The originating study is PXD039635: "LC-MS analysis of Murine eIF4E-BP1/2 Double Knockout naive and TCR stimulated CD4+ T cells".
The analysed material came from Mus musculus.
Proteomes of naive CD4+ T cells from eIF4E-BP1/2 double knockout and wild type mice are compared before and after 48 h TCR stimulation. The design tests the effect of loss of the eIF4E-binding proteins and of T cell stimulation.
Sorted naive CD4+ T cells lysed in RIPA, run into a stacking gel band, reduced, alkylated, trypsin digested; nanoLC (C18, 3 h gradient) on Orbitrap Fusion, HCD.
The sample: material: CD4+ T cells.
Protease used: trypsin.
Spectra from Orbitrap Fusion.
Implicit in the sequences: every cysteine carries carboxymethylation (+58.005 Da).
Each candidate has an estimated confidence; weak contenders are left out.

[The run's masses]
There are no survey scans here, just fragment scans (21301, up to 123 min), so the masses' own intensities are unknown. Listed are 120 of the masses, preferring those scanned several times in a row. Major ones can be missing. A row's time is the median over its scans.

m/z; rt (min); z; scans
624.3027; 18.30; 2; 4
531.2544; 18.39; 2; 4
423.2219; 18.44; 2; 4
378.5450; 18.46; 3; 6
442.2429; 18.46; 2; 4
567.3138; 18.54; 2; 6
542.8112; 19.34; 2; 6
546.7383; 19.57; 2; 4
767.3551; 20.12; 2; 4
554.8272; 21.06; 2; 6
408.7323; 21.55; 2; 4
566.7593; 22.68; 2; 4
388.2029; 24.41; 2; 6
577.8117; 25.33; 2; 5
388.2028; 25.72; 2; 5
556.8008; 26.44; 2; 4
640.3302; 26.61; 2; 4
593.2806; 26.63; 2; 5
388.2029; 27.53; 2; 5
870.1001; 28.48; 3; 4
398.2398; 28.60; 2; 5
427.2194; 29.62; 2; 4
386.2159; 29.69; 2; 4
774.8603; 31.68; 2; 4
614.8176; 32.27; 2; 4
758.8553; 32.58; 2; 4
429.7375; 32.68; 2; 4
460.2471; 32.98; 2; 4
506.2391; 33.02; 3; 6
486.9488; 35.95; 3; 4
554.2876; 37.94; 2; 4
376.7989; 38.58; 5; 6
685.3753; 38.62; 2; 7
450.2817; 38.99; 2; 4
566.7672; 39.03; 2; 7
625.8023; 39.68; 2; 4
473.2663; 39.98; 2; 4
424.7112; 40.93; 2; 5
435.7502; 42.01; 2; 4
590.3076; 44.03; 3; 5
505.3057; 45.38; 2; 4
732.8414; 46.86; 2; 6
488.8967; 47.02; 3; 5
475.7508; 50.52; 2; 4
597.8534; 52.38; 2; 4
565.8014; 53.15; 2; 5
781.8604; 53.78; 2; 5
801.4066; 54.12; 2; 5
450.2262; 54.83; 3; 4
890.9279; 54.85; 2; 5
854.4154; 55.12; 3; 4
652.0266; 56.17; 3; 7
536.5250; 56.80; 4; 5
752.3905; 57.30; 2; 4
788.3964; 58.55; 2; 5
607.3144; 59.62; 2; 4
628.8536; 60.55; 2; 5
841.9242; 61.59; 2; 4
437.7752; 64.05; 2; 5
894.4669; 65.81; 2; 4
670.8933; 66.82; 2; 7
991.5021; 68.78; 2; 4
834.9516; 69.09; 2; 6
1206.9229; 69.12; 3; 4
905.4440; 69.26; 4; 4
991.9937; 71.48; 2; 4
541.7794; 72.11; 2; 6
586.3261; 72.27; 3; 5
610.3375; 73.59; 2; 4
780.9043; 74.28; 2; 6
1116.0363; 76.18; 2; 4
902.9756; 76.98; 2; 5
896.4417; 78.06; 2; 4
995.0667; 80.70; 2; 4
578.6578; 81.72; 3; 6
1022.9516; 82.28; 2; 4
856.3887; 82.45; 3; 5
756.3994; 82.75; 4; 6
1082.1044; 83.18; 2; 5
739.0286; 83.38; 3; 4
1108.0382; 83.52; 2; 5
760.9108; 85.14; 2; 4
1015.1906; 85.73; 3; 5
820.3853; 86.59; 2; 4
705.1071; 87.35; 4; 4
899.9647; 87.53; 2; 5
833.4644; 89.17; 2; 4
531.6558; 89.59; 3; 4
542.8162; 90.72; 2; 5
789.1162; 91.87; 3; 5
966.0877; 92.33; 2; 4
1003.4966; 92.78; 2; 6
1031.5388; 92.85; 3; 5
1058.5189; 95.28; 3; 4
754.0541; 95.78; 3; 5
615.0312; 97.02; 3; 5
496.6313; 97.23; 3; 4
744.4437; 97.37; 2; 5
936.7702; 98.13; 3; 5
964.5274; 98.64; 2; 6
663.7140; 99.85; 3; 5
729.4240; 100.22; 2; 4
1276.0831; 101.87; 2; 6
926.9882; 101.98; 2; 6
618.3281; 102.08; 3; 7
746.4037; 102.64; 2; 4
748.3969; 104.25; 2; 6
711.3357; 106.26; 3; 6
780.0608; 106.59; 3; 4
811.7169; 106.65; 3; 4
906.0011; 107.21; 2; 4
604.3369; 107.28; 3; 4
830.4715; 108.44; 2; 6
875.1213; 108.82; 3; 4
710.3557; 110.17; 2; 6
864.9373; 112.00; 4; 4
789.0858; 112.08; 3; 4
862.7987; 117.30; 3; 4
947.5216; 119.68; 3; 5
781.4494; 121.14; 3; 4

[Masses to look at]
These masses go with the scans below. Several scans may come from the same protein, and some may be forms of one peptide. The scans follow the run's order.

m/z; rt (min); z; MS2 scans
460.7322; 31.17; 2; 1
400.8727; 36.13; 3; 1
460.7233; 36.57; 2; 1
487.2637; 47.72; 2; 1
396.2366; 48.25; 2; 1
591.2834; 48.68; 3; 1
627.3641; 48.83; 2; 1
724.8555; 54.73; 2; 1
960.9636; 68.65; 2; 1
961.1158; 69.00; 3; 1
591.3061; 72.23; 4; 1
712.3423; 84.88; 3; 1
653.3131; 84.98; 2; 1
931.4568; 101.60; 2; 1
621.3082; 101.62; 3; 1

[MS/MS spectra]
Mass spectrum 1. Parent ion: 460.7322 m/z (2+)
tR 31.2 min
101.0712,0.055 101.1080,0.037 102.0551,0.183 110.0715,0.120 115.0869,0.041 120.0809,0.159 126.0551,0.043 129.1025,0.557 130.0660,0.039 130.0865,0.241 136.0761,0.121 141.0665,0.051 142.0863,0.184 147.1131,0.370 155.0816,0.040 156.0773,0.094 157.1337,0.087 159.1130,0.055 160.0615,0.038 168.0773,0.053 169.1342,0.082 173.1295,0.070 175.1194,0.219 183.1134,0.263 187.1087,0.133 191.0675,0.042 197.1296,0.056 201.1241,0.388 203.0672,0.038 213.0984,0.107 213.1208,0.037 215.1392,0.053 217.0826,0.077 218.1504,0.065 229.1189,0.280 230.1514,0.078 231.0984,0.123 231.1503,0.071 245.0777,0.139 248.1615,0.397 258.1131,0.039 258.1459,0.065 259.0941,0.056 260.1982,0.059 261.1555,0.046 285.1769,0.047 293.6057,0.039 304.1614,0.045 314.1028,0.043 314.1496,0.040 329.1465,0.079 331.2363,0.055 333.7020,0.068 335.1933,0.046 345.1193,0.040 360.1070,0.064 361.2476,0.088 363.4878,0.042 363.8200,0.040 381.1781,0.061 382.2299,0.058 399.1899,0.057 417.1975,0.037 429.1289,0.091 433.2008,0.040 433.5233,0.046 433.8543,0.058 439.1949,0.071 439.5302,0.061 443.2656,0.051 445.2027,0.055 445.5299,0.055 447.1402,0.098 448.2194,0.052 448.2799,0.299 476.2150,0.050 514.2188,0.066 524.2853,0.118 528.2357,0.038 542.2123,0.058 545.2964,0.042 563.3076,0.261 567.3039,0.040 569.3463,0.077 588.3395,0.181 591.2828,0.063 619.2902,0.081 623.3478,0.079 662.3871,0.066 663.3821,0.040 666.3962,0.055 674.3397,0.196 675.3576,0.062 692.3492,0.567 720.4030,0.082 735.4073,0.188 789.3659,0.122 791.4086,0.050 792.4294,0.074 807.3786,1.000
Possible peptides:
1) LDEDSLTK: very high, 99%
Source protein: Serine/threonine-protein kinase 4 (Stk4, Q9JI11)
Annotated peaks: 807.3786 -> y7+, 692.3492 -> y6+, 129.1025 -> y1-H2O+, 248.1615 -> y2+, 201.1241 -> a2+, 147.1131 -> y1+, 448.2799 -> y4+, 229.1189 -> b2+, 563.3076 -> y5+, 130.0865 -> y1-NH3+, 674.3397 -> y6-H2O+, 102.0551 -> imm(E), 789.3659 -> y7-H2O+, 447.1402 -> int(DEDS), 361.2476 -> y3+, 230.1514 -> y2-H2O+, 360.1070 -> int(DED), 542.2123 -> b5-H2O+, 545.2964 -> y5-H2O+, 101.1080 -> imm(K), 417.1975 -> int(DSLT)

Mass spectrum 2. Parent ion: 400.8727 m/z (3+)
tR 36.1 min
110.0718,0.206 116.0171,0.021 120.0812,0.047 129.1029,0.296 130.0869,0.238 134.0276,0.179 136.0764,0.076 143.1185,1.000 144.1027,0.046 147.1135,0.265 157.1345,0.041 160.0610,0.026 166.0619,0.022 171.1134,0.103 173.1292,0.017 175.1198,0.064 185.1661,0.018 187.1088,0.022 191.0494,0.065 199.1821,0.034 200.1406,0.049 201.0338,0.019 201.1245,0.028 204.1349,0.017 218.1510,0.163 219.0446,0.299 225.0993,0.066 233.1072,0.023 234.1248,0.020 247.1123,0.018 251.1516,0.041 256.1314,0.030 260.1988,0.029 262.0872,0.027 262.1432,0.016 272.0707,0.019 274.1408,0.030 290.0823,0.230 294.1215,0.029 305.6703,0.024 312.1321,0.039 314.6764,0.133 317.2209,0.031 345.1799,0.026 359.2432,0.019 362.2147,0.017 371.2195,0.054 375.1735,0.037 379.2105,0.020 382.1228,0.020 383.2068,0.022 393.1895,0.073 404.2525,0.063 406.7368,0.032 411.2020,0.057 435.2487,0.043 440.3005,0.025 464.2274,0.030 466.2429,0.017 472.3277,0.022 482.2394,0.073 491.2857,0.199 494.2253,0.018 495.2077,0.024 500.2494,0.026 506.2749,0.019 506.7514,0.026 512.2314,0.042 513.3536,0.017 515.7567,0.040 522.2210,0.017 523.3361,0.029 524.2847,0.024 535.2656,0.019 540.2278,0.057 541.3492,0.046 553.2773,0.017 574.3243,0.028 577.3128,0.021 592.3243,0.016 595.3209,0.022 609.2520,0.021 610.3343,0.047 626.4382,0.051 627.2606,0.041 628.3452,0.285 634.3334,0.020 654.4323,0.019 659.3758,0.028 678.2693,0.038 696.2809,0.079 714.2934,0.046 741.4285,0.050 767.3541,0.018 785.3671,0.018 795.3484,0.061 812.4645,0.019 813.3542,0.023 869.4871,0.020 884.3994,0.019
Possible peptides:
1) GLCGAIHSSVAK: very high, 99%
Source protein: ATP synthase F(1) complex subunit gamma, mitochondrial (Atp5f1c, Q91VR2)
Annotated peaks: 143.1185 -> a2+, 219.0446 -> int(CG), 129.1029 -> y1-H2O+, 628.3452 -> y6+, 147.1135 -> y1+, 130.0869 -> y1-NH3+, 290.0823 -> int(CGA), 110.0718 -> imm(H), 491.2857 -> y5+, 218.1510 -> y2+, 314.6764 -> y6++, 171.1134 -> b2+, 225.0993 -> int(HS), 191.0494 -> int(CG-CO), 404.2525 -> y4+, 411.2020 -> int(HSSV), 371.2195 -> y7++, 741.4285 -> y7+, 200.1406 -> y2-H2O+, 610.3343 -> y6-H2O+, 435.2487 -> y9++, 251.1516 -> int(IH), 515.7567 -> y10++, 312.1321 -> int(HSS), 406.7368 -> y8++, 317.2209 -> y3+, 274.1408 -> int(SSV), 256.1314 -> int(SSV-H2O), 294.1215 -> int(HSS-H2O), 201.1245 -> y2-NH3+, 506.7514 -> y10-H2O++, 345.1799 -> int(SSVA), 305.6703 -> y6-H2O++, 187.1088 -> int(SV), 379.2105 -> int(GAIH), 869.4871 -> y9+, 884.3994 -> b9+, 812.4645 -> y8+, 362.2147 -> y7-H2O++

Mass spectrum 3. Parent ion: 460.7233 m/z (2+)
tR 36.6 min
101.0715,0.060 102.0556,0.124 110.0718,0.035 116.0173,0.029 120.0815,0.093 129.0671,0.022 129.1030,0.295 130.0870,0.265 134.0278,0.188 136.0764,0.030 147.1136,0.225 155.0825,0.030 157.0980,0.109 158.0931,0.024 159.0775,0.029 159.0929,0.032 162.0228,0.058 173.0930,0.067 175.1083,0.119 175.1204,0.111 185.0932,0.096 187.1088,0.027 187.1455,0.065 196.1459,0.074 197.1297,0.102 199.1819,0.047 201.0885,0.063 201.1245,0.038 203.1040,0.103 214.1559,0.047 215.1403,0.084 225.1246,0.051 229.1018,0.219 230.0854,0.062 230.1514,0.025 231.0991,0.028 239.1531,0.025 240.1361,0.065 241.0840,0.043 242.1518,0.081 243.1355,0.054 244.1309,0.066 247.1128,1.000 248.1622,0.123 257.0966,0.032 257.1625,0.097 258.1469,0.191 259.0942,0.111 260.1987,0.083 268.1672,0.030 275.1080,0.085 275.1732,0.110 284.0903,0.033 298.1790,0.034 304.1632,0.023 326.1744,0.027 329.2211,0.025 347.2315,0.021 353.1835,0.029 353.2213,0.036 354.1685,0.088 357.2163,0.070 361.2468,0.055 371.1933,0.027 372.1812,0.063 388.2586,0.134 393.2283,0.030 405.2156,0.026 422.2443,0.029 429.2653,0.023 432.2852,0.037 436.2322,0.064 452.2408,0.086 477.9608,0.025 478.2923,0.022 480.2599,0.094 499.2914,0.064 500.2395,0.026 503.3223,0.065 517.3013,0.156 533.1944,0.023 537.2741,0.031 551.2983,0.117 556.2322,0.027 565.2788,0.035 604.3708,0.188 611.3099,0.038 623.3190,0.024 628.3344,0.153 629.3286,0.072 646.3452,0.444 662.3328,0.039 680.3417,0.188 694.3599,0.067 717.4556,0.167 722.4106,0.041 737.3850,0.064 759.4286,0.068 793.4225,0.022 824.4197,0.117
Possible peptides:
1) CLEELQK: very high, 99%
Source protein: Proteasome subunit beta type-2 (Psmb2, Q9R1P3)
Annotated peaks: 247.1128 -> a2+, 646.3452 -> y5+, 129.1030 -> y1-H2O+, 130.0870 -> y1-NH3+, 147.1136 -> y1+, 258.1469 -> y2-NH3+, 134.0278 -> a1+, 517.3013 -> y4+, 628.3344 -> y5-H2O+, 388.2586 -> y3+, 102.0556 -> imm(E), 275.1732 -> y2+, 257.1625 -> y2-H2O+, 354.1685 -> int(LEE-H2O), 275.1080 -> b2+, 759.4286 -> y6+, 499.2914 -> y4-H2O+, 372.1812 -> int(LEE), 101.0715 -> imm(Q), 257.0966 -> b2-H2O+, 353.1835 -> int(ELQ-H2O), 371.1933 -> int(ELQ), 500.2395 -> int(EELQ), 533.1944 -> b4+

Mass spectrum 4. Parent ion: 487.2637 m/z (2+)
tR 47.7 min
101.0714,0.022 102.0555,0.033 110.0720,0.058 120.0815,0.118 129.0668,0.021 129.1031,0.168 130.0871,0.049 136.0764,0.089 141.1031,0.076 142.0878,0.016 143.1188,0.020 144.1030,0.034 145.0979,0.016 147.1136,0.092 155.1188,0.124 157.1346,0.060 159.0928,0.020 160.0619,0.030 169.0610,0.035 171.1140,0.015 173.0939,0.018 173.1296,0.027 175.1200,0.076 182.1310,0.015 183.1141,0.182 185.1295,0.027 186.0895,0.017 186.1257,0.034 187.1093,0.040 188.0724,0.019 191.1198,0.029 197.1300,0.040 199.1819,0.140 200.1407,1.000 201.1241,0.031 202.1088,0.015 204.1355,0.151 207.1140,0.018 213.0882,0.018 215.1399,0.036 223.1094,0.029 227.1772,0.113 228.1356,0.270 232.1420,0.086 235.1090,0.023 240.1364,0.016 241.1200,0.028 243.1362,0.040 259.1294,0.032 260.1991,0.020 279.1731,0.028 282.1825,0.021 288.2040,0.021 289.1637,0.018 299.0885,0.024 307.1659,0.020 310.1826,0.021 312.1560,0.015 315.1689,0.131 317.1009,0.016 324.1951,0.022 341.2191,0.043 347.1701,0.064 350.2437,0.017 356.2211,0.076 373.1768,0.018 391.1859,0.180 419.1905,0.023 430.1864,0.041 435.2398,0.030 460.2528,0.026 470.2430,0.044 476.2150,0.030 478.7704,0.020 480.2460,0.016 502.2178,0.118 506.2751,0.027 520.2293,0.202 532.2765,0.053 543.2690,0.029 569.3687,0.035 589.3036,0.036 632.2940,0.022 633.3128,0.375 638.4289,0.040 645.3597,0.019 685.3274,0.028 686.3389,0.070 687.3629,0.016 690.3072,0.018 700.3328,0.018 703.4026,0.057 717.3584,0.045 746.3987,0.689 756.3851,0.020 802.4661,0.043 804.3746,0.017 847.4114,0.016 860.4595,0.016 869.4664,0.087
Possible peptides:
1) NLIIEDEK: very high, 98%
Source protein: Zinc finger and BTB domain-containing protein 48 (Zbtb48, Q1H9T6)
Annotated peaks: 200.1407 -> a2+, 746.3987 -> y6+, 633.3128 -> y5+, 228.1356 -> b2+, 520.2293 -> y4+, 391.1859 -> y3+, 129.1031 -> y1-H2O+, 199.1819 -> int(LI-CO), 502.2178 -> y4-H2O+, 227.1772 -> int(LI), 147.1136 -> y1+, 356.2211 -> int(IIE), 130.0871 -> y1-NH3+, 341.2191 -> b3+, 243.1362 -> int(IE), 215.1399 -> int(IE-CO), 102.0555 -> imm(E), 259.1294 -> y2-NH3+, 324.1951 -> b3-NH3+, 373.1768 -> y3-H2O+

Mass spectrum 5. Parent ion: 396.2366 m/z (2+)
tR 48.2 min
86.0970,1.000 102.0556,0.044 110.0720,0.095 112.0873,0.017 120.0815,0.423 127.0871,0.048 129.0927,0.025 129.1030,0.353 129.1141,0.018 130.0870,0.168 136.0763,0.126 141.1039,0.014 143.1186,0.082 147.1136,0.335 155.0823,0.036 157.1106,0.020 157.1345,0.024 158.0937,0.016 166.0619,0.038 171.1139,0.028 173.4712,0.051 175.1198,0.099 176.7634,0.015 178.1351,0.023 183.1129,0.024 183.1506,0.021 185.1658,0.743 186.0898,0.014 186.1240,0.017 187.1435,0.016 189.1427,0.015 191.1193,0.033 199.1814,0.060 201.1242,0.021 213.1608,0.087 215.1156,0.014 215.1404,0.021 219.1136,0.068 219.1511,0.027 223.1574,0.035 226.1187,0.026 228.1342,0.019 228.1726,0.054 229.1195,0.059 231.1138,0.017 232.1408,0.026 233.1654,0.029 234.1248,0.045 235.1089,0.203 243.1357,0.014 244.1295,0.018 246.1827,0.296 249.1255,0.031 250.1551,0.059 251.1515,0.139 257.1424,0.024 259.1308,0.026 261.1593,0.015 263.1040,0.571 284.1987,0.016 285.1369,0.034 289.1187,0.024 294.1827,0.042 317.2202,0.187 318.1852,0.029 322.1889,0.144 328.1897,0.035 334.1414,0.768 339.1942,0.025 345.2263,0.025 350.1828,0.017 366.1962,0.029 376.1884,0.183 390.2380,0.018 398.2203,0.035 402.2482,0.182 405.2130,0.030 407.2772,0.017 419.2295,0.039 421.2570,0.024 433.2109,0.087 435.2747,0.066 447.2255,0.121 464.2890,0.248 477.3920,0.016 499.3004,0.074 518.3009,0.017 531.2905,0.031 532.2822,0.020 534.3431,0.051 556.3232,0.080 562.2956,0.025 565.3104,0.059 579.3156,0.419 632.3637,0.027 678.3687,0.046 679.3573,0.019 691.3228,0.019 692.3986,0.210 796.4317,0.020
Possible peptides:
1) VIDFAVK: very high, 99%
Source protein: Electron transfer flavoprotein subunit beta (Etfb, Q9DCW4)
Annotated peaks: 86.0970 -> imm(L/I), 334.1414 -> int(DFA), 185.1658 -> a2+, 263.1040 -> int(DF), 120.0815 -> imm(F), 579.3156 -> y5+, 129.1030 -> y1-H2O+, 147.1136 -> y1+, 246.1827 -> y2+, 464.2890 -> y4+, 692.3986 -> y6+, 235.1089 -> int(DF-CO), 317.2202 -> y3+, 376.1884 -> int(IDF), 130.0870 -> y1-NH3+, 447.2255 -> int(IDFA), 213.1608 -> b2+, 433.2109 -> int(DFAV), 143.1186 -> int(AV-CO), 219.1136 -> int(FA), 229.1195 -> int(ID), 228.1726 -> y2-H2O+, 328.1897 -> b3+, 191.1193 -> int(FA-CO), 318.1852 -> int(FAV), 171.1139 -> int(AV), 562.2956 -> y5-NH3+, 201.1242 -> int(ID-CO)

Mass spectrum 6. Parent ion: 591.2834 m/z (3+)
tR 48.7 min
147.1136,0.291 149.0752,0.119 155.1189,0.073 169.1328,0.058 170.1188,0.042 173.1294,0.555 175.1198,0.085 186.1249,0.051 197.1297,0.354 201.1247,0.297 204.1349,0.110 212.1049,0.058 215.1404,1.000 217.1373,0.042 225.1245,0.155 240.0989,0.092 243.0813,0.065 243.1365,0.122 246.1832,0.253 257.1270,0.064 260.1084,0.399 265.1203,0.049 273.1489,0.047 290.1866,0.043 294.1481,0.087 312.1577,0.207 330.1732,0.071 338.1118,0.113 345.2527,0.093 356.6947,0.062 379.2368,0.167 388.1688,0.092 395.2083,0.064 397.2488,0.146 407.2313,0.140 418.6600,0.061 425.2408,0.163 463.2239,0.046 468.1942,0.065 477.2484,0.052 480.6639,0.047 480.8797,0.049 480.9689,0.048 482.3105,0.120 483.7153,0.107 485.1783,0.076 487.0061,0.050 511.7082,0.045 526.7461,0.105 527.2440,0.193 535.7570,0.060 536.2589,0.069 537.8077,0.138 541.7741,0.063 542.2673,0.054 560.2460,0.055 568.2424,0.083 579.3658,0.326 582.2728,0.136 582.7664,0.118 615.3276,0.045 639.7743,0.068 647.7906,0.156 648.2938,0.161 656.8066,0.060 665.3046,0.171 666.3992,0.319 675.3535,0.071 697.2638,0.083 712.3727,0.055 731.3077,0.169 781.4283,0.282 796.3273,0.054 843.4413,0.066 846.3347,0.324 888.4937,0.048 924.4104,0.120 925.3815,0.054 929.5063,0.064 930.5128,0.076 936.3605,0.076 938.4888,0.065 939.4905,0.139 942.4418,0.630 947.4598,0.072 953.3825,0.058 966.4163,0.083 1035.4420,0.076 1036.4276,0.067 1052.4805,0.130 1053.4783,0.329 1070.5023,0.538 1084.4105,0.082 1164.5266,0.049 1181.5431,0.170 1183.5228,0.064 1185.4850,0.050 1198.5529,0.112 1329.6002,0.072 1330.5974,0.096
Possible peptides:
1) EISIMQQCDSPHVVK: very high, 99%
Source protein: Serine/threonine-protein kinase 4 (Stk4, Q9JI11)
Annotated peaks: 215.1404 -> a2+, 942.4418 -> y8+, 173.1294 -> y3++, 1070.5023 -> y9+, 260.1084 -> int(MQ), 1053.4783 -> y9-NH3+, 579.3658 -> y5+, 666.3992 -> y6+, 201.1247 -> int(IS), 147.1136 -> y1+, 781.4283 -> y7+, 246.1832 -> y2+, 312.1577 -> b3-H2O+, 527.2440 -> y9-NH3++, 665.3046 -> y11++, 1181.5431 -> y10-NH3+, 425.2408 -> b4-H2O+, 225.1245 -> b2-H2O+, 1052.4805 -> y9-H2O+, 243.1365 -> b2+, 482.3105 -> y4+, 1198.5529 -> y10+, 526.7461 -> y9-H2O++, 1330.5974 -> y11+ iso1, 345.2527 -> y3+, 388.1688 -> int(MQQ), 1329.6002 -> y11+, 536.2589 -> y9++ iso1, 257.1270 -> int(QQ), 535.7570 -> y9++, 290.1866 -> y5++

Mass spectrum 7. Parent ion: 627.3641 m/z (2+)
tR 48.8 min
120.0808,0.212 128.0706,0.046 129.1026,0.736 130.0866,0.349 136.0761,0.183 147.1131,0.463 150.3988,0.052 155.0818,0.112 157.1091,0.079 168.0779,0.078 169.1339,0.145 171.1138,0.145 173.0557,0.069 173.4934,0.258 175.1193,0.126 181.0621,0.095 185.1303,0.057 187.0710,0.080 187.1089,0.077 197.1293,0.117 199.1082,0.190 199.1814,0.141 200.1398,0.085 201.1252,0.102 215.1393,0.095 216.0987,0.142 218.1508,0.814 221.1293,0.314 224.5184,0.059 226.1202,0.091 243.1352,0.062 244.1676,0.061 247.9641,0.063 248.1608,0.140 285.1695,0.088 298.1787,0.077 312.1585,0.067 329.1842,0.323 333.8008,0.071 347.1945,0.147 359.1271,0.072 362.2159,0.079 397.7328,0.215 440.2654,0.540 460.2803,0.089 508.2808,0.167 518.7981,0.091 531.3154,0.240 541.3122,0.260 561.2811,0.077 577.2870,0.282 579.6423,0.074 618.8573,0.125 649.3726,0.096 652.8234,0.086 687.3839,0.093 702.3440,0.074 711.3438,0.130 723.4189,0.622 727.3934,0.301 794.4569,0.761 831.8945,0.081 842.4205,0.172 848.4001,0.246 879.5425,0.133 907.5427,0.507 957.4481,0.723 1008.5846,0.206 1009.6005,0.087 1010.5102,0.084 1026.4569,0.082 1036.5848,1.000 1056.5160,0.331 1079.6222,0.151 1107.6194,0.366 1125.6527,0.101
Possible peptides:
1) RQPILDAIEAK: very high, 99%
Source protein: Serine/threonine-protein kinase 4 (Stk4, Q9JI11)
Annotated peaks: 1036.5848 -> b9+, 218.1508 -> y2+, 794.4569 -> b7+, 129.1026 -> y1-H2O+, 723.4189 -> b6+, 907.5427 -> b8+, 147.1131 -> y1+, 1107.6194 -> b10+, 130.0866 -> y1-NH3+, 329.1842 -> y3-H2O+, 531.3154 -> y5+, 397.7328 -> b7++, 1008.5846 -> a9+, 1079.6222 -> y10-H2O+, 347.1945 -> y3+, 879.5425 -> a8+, 618.8573 -> precursor-NH3++, 201.1252 -> y2-NH3+, 215.1393 -> int(IE-CO), 226.1202 -> int(QP), 518.7981 -> b9++, 460.2803 -> y4+, 285.1695 -> b2+, 200.1398 -> y2-H2O+, 187.0710 -> int(DA), 362.2159 -> b6++, 243.1352 -> int(IE), 185.1303 -> int(AI)

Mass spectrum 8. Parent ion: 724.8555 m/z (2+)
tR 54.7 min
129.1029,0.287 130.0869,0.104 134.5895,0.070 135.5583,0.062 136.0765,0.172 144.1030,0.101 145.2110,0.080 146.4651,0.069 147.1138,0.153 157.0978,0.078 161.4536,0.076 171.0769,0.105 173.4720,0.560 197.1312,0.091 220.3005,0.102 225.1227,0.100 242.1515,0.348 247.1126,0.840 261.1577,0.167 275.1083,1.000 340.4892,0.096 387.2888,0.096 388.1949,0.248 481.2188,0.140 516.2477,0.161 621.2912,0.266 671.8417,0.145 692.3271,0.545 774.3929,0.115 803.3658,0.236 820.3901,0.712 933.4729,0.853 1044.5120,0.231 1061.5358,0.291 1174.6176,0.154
Possible peptides:
1) CLLQIQASSGENK: very high, 99%
Source protein: Mitochondrial carnitine/acylcarnitine carrier protein (Slc25a20, Q9Z2Z6)
Annotated peaks: 275.1083 -> b2+, 933.4729 -> y9+, 247.1126 -> a2+, 820.3901 -> y8+, 692.3271 -> y7+, 242.1515 -> int(LQ), 1061.5358 -> y10+, 129.1029 -> y1-H2O+, 621.2912 -> y6+, 388.1949 -> b3+, 803.3658 -> y8-NH3+, 1044.5120 -> y10-NH3+, 261.1577 -> y2+, 516.2477 -> b4+, 1174.6176 -> y11+, 147.1138 -> y1+, 130.0869 -> y1-NH3+

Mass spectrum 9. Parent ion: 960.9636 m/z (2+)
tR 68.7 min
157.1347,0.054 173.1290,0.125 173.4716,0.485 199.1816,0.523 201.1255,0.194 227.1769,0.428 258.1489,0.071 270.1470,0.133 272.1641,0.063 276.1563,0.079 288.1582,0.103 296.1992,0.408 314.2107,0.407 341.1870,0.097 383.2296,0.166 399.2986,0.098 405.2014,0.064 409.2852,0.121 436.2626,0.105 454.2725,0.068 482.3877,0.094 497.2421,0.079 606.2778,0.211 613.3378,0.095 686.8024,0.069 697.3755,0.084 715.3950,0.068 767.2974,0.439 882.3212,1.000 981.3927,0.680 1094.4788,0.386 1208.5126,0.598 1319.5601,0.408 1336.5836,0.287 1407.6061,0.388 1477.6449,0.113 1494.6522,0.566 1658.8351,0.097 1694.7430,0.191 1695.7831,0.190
Possible peptides:
1) LISLSAQNLVDCSNEEK: very high, 99%
Source protein: Cathepsin S (Ctss, O70370)
Annotated peaks: 882.3212 -> y7+, 981.3927 -> y8+, 1208.5126 -> y10+, 1494.6522 -> y13+, 199.1816 -> a2+, 767.2974 -> y6+, 227.1769 -> b2+, 1319.5601 -> y11-NH3+, 296.1992 -> b3-H2O+, 314.2107 -> b3+, 1407.6061 -> y12+, 1094.4788 -> y9+, 1336.5836 -> y11+, 606.2778 -> y5+, 201.1255 -> int(IS), 1694.7430 -> y15+, 270.1470 -> int(SLS-H2O), 173.1290 -> int(IS-CO), 409.2852 -> b4-H2O+, 1477.6449 -> y13-NH3+, 288.1582 -> int(SLS), 276.1563 -> y2+, 258.1489 -> y2-H2O+, 405.2014 -> y3+, 272.1641 -> int(LSA)

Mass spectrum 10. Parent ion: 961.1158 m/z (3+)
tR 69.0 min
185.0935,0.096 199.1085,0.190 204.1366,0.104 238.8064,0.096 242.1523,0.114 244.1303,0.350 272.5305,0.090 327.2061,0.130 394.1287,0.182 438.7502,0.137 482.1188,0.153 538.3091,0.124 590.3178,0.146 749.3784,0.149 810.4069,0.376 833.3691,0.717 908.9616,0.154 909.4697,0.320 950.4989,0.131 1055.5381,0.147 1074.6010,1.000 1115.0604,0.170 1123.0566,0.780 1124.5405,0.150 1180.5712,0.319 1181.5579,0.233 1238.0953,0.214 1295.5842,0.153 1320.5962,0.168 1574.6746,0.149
Possible peptides:
1) SGVYDDPSCTGNVNHGVLVVGYGTLDGK: high, 90%
Source protein: Cathepsin S (Ctss, O70370)
Annotated peaks: 1123.0566 -> y22++, 810.4069 -> y8+, 244.1303 -> b3+, 909.4697 -> y9+, 1180.5712 -> y23++, 1238.0953 -> y24++, 394.1287 -> int(YDD), 590.3178 -> y6+, 950.4989 -> y19++, 204.1366 -> y2+

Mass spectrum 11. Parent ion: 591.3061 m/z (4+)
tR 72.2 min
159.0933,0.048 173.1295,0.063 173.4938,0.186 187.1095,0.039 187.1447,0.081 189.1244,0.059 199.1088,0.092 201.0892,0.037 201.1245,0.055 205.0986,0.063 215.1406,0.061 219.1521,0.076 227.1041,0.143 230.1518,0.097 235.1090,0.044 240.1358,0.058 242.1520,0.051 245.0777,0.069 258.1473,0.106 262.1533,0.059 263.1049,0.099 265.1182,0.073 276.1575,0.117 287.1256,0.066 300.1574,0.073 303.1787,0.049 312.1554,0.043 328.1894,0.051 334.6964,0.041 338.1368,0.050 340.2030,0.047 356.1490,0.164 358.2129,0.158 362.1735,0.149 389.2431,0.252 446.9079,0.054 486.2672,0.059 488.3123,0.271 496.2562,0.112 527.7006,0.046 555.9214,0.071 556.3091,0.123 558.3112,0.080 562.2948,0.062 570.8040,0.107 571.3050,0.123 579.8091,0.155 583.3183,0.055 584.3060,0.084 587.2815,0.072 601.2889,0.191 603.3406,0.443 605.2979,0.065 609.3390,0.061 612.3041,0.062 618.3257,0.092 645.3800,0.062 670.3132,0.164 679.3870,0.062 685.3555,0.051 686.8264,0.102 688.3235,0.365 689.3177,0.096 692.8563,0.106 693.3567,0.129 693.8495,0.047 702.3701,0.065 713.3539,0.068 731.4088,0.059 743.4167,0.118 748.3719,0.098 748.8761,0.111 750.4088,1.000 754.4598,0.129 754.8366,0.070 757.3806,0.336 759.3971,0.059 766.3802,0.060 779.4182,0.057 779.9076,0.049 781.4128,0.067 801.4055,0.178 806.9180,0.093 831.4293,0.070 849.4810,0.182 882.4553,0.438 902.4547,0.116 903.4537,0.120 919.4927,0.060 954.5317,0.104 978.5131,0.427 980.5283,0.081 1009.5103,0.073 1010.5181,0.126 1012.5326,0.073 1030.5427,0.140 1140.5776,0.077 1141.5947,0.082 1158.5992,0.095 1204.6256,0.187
Possible peptides:
1) KLDEDSLTKQPEEVFDVLEK: very high, 99%
Source protein: Serine/threonine-protein kinase 4 (Stk4, Q9JI11)
Annotated peaks: 750.4088 -> y6+, 603.3406 -> y5+, 978.5131 -> y8+, 688.3235 -> b6+, 757.3806 -> b13++, 488.3123 -> y4+, 389.2431 -> y3+, 601.2889 -> b5+, 1204.6256 -> y10+, 849.4810 -> y7+, 801.4055 -> b7+, 670.3132 -> b6-H2O+, 356.1490 -> int(PEE), 358.2129 -> int(TKQ), 579.8091 -> b10++, 362.1735 -> int(VFD), 227.1041 -> int(PE), 1030.5427 -> b9+, 693.3567 -> b12++ iso1, 571.3050 -> b10-H2O++ iso1, 903.4537 -> b8+ iso1, 276.1575 -> y2+, 902.4547 -> b8+, 748.8761 -> b13-H2O++ iso1, 570.8040 -> b10-H2O++, 692.8563 -> b12++, 258.1473 -> y2-H2O+, 263.1049 -> int(FD), 748.3719 -> b13-H2O++, 230.1518 -> int(TK), 1158.5992 -> b10+, 806.9180 -> b14++, 199.1088 -> int(PE-CO), 1141.5947 -> b10-NH3+, 187.1447 -> int(LT-CO), 1012.5326 -> b9-H2O+, 245.0777 -> int(DE), 781.4128 -> y13++, 173.1295 -> int(SL-CO), 215.1406 -> int(LT), 201.1245 -> int(SL), 328.1894 -> int(DVL), 338.1368 -> int(PEE-H2O), 340.2030 -> int(TKQ-H2O), 235.1090 -> int(FD-CO)

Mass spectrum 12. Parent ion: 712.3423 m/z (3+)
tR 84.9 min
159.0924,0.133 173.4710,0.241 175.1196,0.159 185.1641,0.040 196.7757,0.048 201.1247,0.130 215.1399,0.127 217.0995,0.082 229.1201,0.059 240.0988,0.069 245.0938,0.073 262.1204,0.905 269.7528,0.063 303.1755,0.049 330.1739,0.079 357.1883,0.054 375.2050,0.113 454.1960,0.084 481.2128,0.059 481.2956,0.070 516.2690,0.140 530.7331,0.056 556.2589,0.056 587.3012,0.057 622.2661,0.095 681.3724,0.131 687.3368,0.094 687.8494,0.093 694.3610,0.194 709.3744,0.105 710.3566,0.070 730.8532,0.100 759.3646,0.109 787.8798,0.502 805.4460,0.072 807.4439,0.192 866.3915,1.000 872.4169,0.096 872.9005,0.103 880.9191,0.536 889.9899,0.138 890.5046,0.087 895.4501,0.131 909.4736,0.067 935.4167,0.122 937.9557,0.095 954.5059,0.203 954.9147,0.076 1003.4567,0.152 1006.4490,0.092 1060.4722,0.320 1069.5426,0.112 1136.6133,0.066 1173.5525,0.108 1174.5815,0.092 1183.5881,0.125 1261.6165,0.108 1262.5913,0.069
Possible peptides:
1) FNIWGGSLSLGHPFGATGCR: very high, 99%
Source protein: Trifunctional enzyme subunit beta, mitochondrial (Hadhb, Q99JY0)
Annotated peaks: 866.3915 -> y8+, 262.1204 -> b2+, 880.9191 -> y17++, 787.8798 -> y16++, 1060.4722 -> y10+, 175.1196 -> y1+, 1003.4567 -> y9+, 159.0924 -> imm(W), 201.1247 -> int(SL), 375.2050 -> b3+, 759.3646 -> y15++, 1173.5525 -> y11+, 730.8532 -> y14++, 872.4169 -> y17-NH3++, 622.2661 -> y6+, 687.3368 -> y13++, 245.0938 -> b2-NH3+, 530.7331 -> y10++, 357.1883 -> b3-H2O+

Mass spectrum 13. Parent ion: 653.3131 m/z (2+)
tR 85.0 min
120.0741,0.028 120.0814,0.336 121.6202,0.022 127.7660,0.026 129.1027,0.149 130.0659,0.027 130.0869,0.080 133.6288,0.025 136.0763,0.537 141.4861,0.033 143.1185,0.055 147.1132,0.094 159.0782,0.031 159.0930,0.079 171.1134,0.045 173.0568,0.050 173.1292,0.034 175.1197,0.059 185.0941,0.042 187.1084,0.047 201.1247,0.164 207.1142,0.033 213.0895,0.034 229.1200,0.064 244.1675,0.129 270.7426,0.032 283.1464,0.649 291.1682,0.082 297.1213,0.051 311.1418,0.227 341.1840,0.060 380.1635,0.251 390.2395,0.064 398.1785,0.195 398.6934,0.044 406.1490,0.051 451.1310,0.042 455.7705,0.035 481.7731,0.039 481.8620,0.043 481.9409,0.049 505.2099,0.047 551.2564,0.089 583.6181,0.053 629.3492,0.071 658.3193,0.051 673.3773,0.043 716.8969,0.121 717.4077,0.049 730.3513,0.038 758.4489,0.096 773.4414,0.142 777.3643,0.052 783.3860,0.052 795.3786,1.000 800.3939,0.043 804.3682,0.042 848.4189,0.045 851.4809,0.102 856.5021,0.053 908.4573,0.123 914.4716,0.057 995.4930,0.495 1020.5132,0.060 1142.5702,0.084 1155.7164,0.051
Possible peptides:
1) YFSLPFCVGSK: very high, 99%
Source protein: Transmembrane 9 superfamily member 3 (Tm9sf3, Q9ET30)
Annotated peaks: 795.3786 -> y7+, 283.1464 -> a2+, 136.0763 -> imm(Y), 995.4930 -> y9+, 120.0814 -> imm(F), 380.1635 -> b3-H2O+, 311.1418 -> b2+, 398.1785 -> b3+, 201.1247 -> int(SL), 129.1027 -> y1-H2O+, 908.4573 -> y8+, 147.1132 -> y1+, 551.2564 -> y5+, 1142.5702 -> y10+, 291.1682 -> y3+, 130.0869 -> y1-NH3+, 390.2395 -> y4+, 777.3643 -> y7-H2O+, 406.1490 -> int(PFC), 173.1292 -> int(SL-CO)

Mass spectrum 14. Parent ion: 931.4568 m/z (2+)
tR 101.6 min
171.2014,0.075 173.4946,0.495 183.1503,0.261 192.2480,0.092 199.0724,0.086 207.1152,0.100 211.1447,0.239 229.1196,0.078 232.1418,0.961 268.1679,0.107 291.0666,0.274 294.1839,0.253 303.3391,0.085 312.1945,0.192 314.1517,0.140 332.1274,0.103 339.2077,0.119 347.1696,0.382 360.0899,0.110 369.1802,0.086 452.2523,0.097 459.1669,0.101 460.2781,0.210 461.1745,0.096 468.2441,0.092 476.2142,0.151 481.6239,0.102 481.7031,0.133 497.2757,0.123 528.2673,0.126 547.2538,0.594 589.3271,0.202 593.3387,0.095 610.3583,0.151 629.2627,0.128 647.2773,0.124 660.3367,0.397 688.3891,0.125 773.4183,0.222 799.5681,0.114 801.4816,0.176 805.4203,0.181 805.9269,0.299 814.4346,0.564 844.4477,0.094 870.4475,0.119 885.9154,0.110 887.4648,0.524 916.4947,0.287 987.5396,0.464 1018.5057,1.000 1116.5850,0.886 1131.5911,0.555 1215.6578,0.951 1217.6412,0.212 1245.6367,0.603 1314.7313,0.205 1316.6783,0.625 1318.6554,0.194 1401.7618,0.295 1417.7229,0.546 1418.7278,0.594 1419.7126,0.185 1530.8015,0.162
Possible peptides:
1) GLCESVVEADLVEALEK: very high, 99%
Source protein: Heterogeneous nuclear ribonucleoprotein L-like (Hnrnpll, V9GXB6)
Annotated peaks: 1215.6578 -> y11+, 1116.5850 -> y10+, 987.5396 -> y9+, 1401.7618 -> y13+, 916.4947 -> y8+, 460.2781 -> y4+, 1314.7313 -> y12+, 589.3271 -> y5+, 801.4816 -> y7+, 1530.8015 -> y14+, 629.2627 -> b6-H2O+, 688.3891 -> y6+, 647.2773 -> b6+, 332.1274 -> b3+, 461.1745 -> b4+

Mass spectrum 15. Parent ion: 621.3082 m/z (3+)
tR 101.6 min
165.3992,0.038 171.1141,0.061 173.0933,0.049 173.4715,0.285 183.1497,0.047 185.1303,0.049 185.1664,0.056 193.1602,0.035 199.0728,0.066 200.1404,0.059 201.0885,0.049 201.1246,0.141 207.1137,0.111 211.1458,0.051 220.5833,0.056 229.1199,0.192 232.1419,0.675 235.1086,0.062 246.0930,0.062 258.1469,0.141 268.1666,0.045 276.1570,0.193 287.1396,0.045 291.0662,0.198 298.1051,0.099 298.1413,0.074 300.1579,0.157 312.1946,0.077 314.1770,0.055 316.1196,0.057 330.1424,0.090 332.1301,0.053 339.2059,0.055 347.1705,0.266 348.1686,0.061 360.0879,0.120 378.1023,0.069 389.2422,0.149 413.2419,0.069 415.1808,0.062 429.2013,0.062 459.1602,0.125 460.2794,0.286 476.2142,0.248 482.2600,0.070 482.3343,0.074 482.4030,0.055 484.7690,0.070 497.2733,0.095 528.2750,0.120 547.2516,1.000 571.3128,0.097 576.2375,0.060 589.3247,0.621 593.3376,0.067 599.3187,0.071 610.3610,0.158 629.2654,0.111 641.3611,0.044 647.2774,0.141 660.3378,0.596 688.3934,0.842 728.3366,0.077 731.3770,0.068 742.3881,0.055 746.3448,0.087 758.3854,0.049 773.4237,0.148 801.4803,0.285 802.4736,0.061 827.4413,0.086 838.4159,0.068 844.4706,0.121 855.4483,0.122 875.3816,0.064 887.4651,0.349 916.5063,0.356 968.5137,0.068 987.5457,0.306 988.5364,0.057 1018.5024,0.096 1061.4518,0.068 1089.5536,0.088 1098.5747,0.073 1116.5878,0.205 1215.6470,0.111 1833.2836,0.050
The same neutral mass as scan 14, at another charge and at about the same time. Shared peaks include scan 14's y4+, y5+, y6+, y7+, y8+, y9+, y10+ and y11+.
Possible peptides:
1) GLCESVVEADLVEALEK: very high, 99%
Source protein: Heterogeneous nuclear ribonucleoprotein L-like (Hnrnpll, V9GXB6)
Annotated peaks: 688.3934 -> y6+, 589.3247 -> y5+, 916.5063 -> y8+, 987.5457 -> y9+, 460.2794 -> y4+, 801.4803 -> y7+, 1116.5878 -> y10+, 276.1570 -> y2+, 300.1579 -> int(VEA), 389.2422 -> y3+, 647.2774 -> b6+, 258.1469 -> y2-H2O+, 360.0879 -> int(CES-H2O), 629.2654 -> b6-H2O+, 1215.6470 -> y11+, 571.3128 -> y5-H2O+, 746.3448 -> b7+, 728.3366 -> b7-H2O+, 1098.5747 -> y10-H2O+, 378.1023 -> int(CES), 413.2419 -> int(LVEA), 1061.4518 -> b10+, 875.3816 -> b8+, 429.2013 -> int(EADL), 171.1141 -> b2+, 332.1301 -> b3+

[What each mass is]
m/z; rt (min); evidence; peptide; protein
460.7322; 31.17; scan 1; LDEDSLTK; Stk4
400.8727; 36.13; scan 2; GLCGAIHSSVAK; Atp5f1c
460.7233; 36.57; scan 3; CLEELQK; Psmb2
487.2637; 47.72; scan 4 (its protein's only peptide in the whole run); NLIIEDEK; Zbtb48 (rests on one peptide)
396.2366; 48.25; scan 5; VIDFAVK; Etfb
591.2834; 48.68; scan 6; EISIMQQCDSPHVVK; Stk4
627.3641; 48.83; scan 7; RQPILDAIEAK; Stk4
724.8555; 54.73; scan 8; CLLQIQASSGENK; Slc25a20
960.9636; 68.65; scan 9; LISLSAQNLVDCSNEEK; Ctss
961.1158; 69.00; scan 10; SGVYDDPSCTGNVNHGVLVVGYGTLDGK; Ctss
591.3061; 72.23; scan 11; KLDEDSLTKQPEEVFDVLEK; Stk4
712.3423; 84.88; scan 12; FNIWGGSLSLGHPFGATGCR; Hadhb
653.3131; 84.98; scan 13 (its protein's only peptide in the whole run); YFSLPFCVGSK; Tm9sf3 (rests on one peptide)
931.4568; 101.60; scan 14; GLCESVVEADLVEALEK; Hnrnpll
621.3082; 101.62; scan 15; GLCESVVEADLVEALEK; Hnrnpll

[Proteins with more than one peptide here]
- Scans 1, 6, 7 and 11: 4 peptides of Serine/threonine-protein kinase 4 (Stk4, Q9JI11). These scans cover residues 16-35, 73-87 and 470-480 of its 487 residues.
- Scans 9 and 10: 2 peptides of Cathepsin S (Ctss, O70370). These scans cover residues 167-183 and 273-300 of its 340 residues.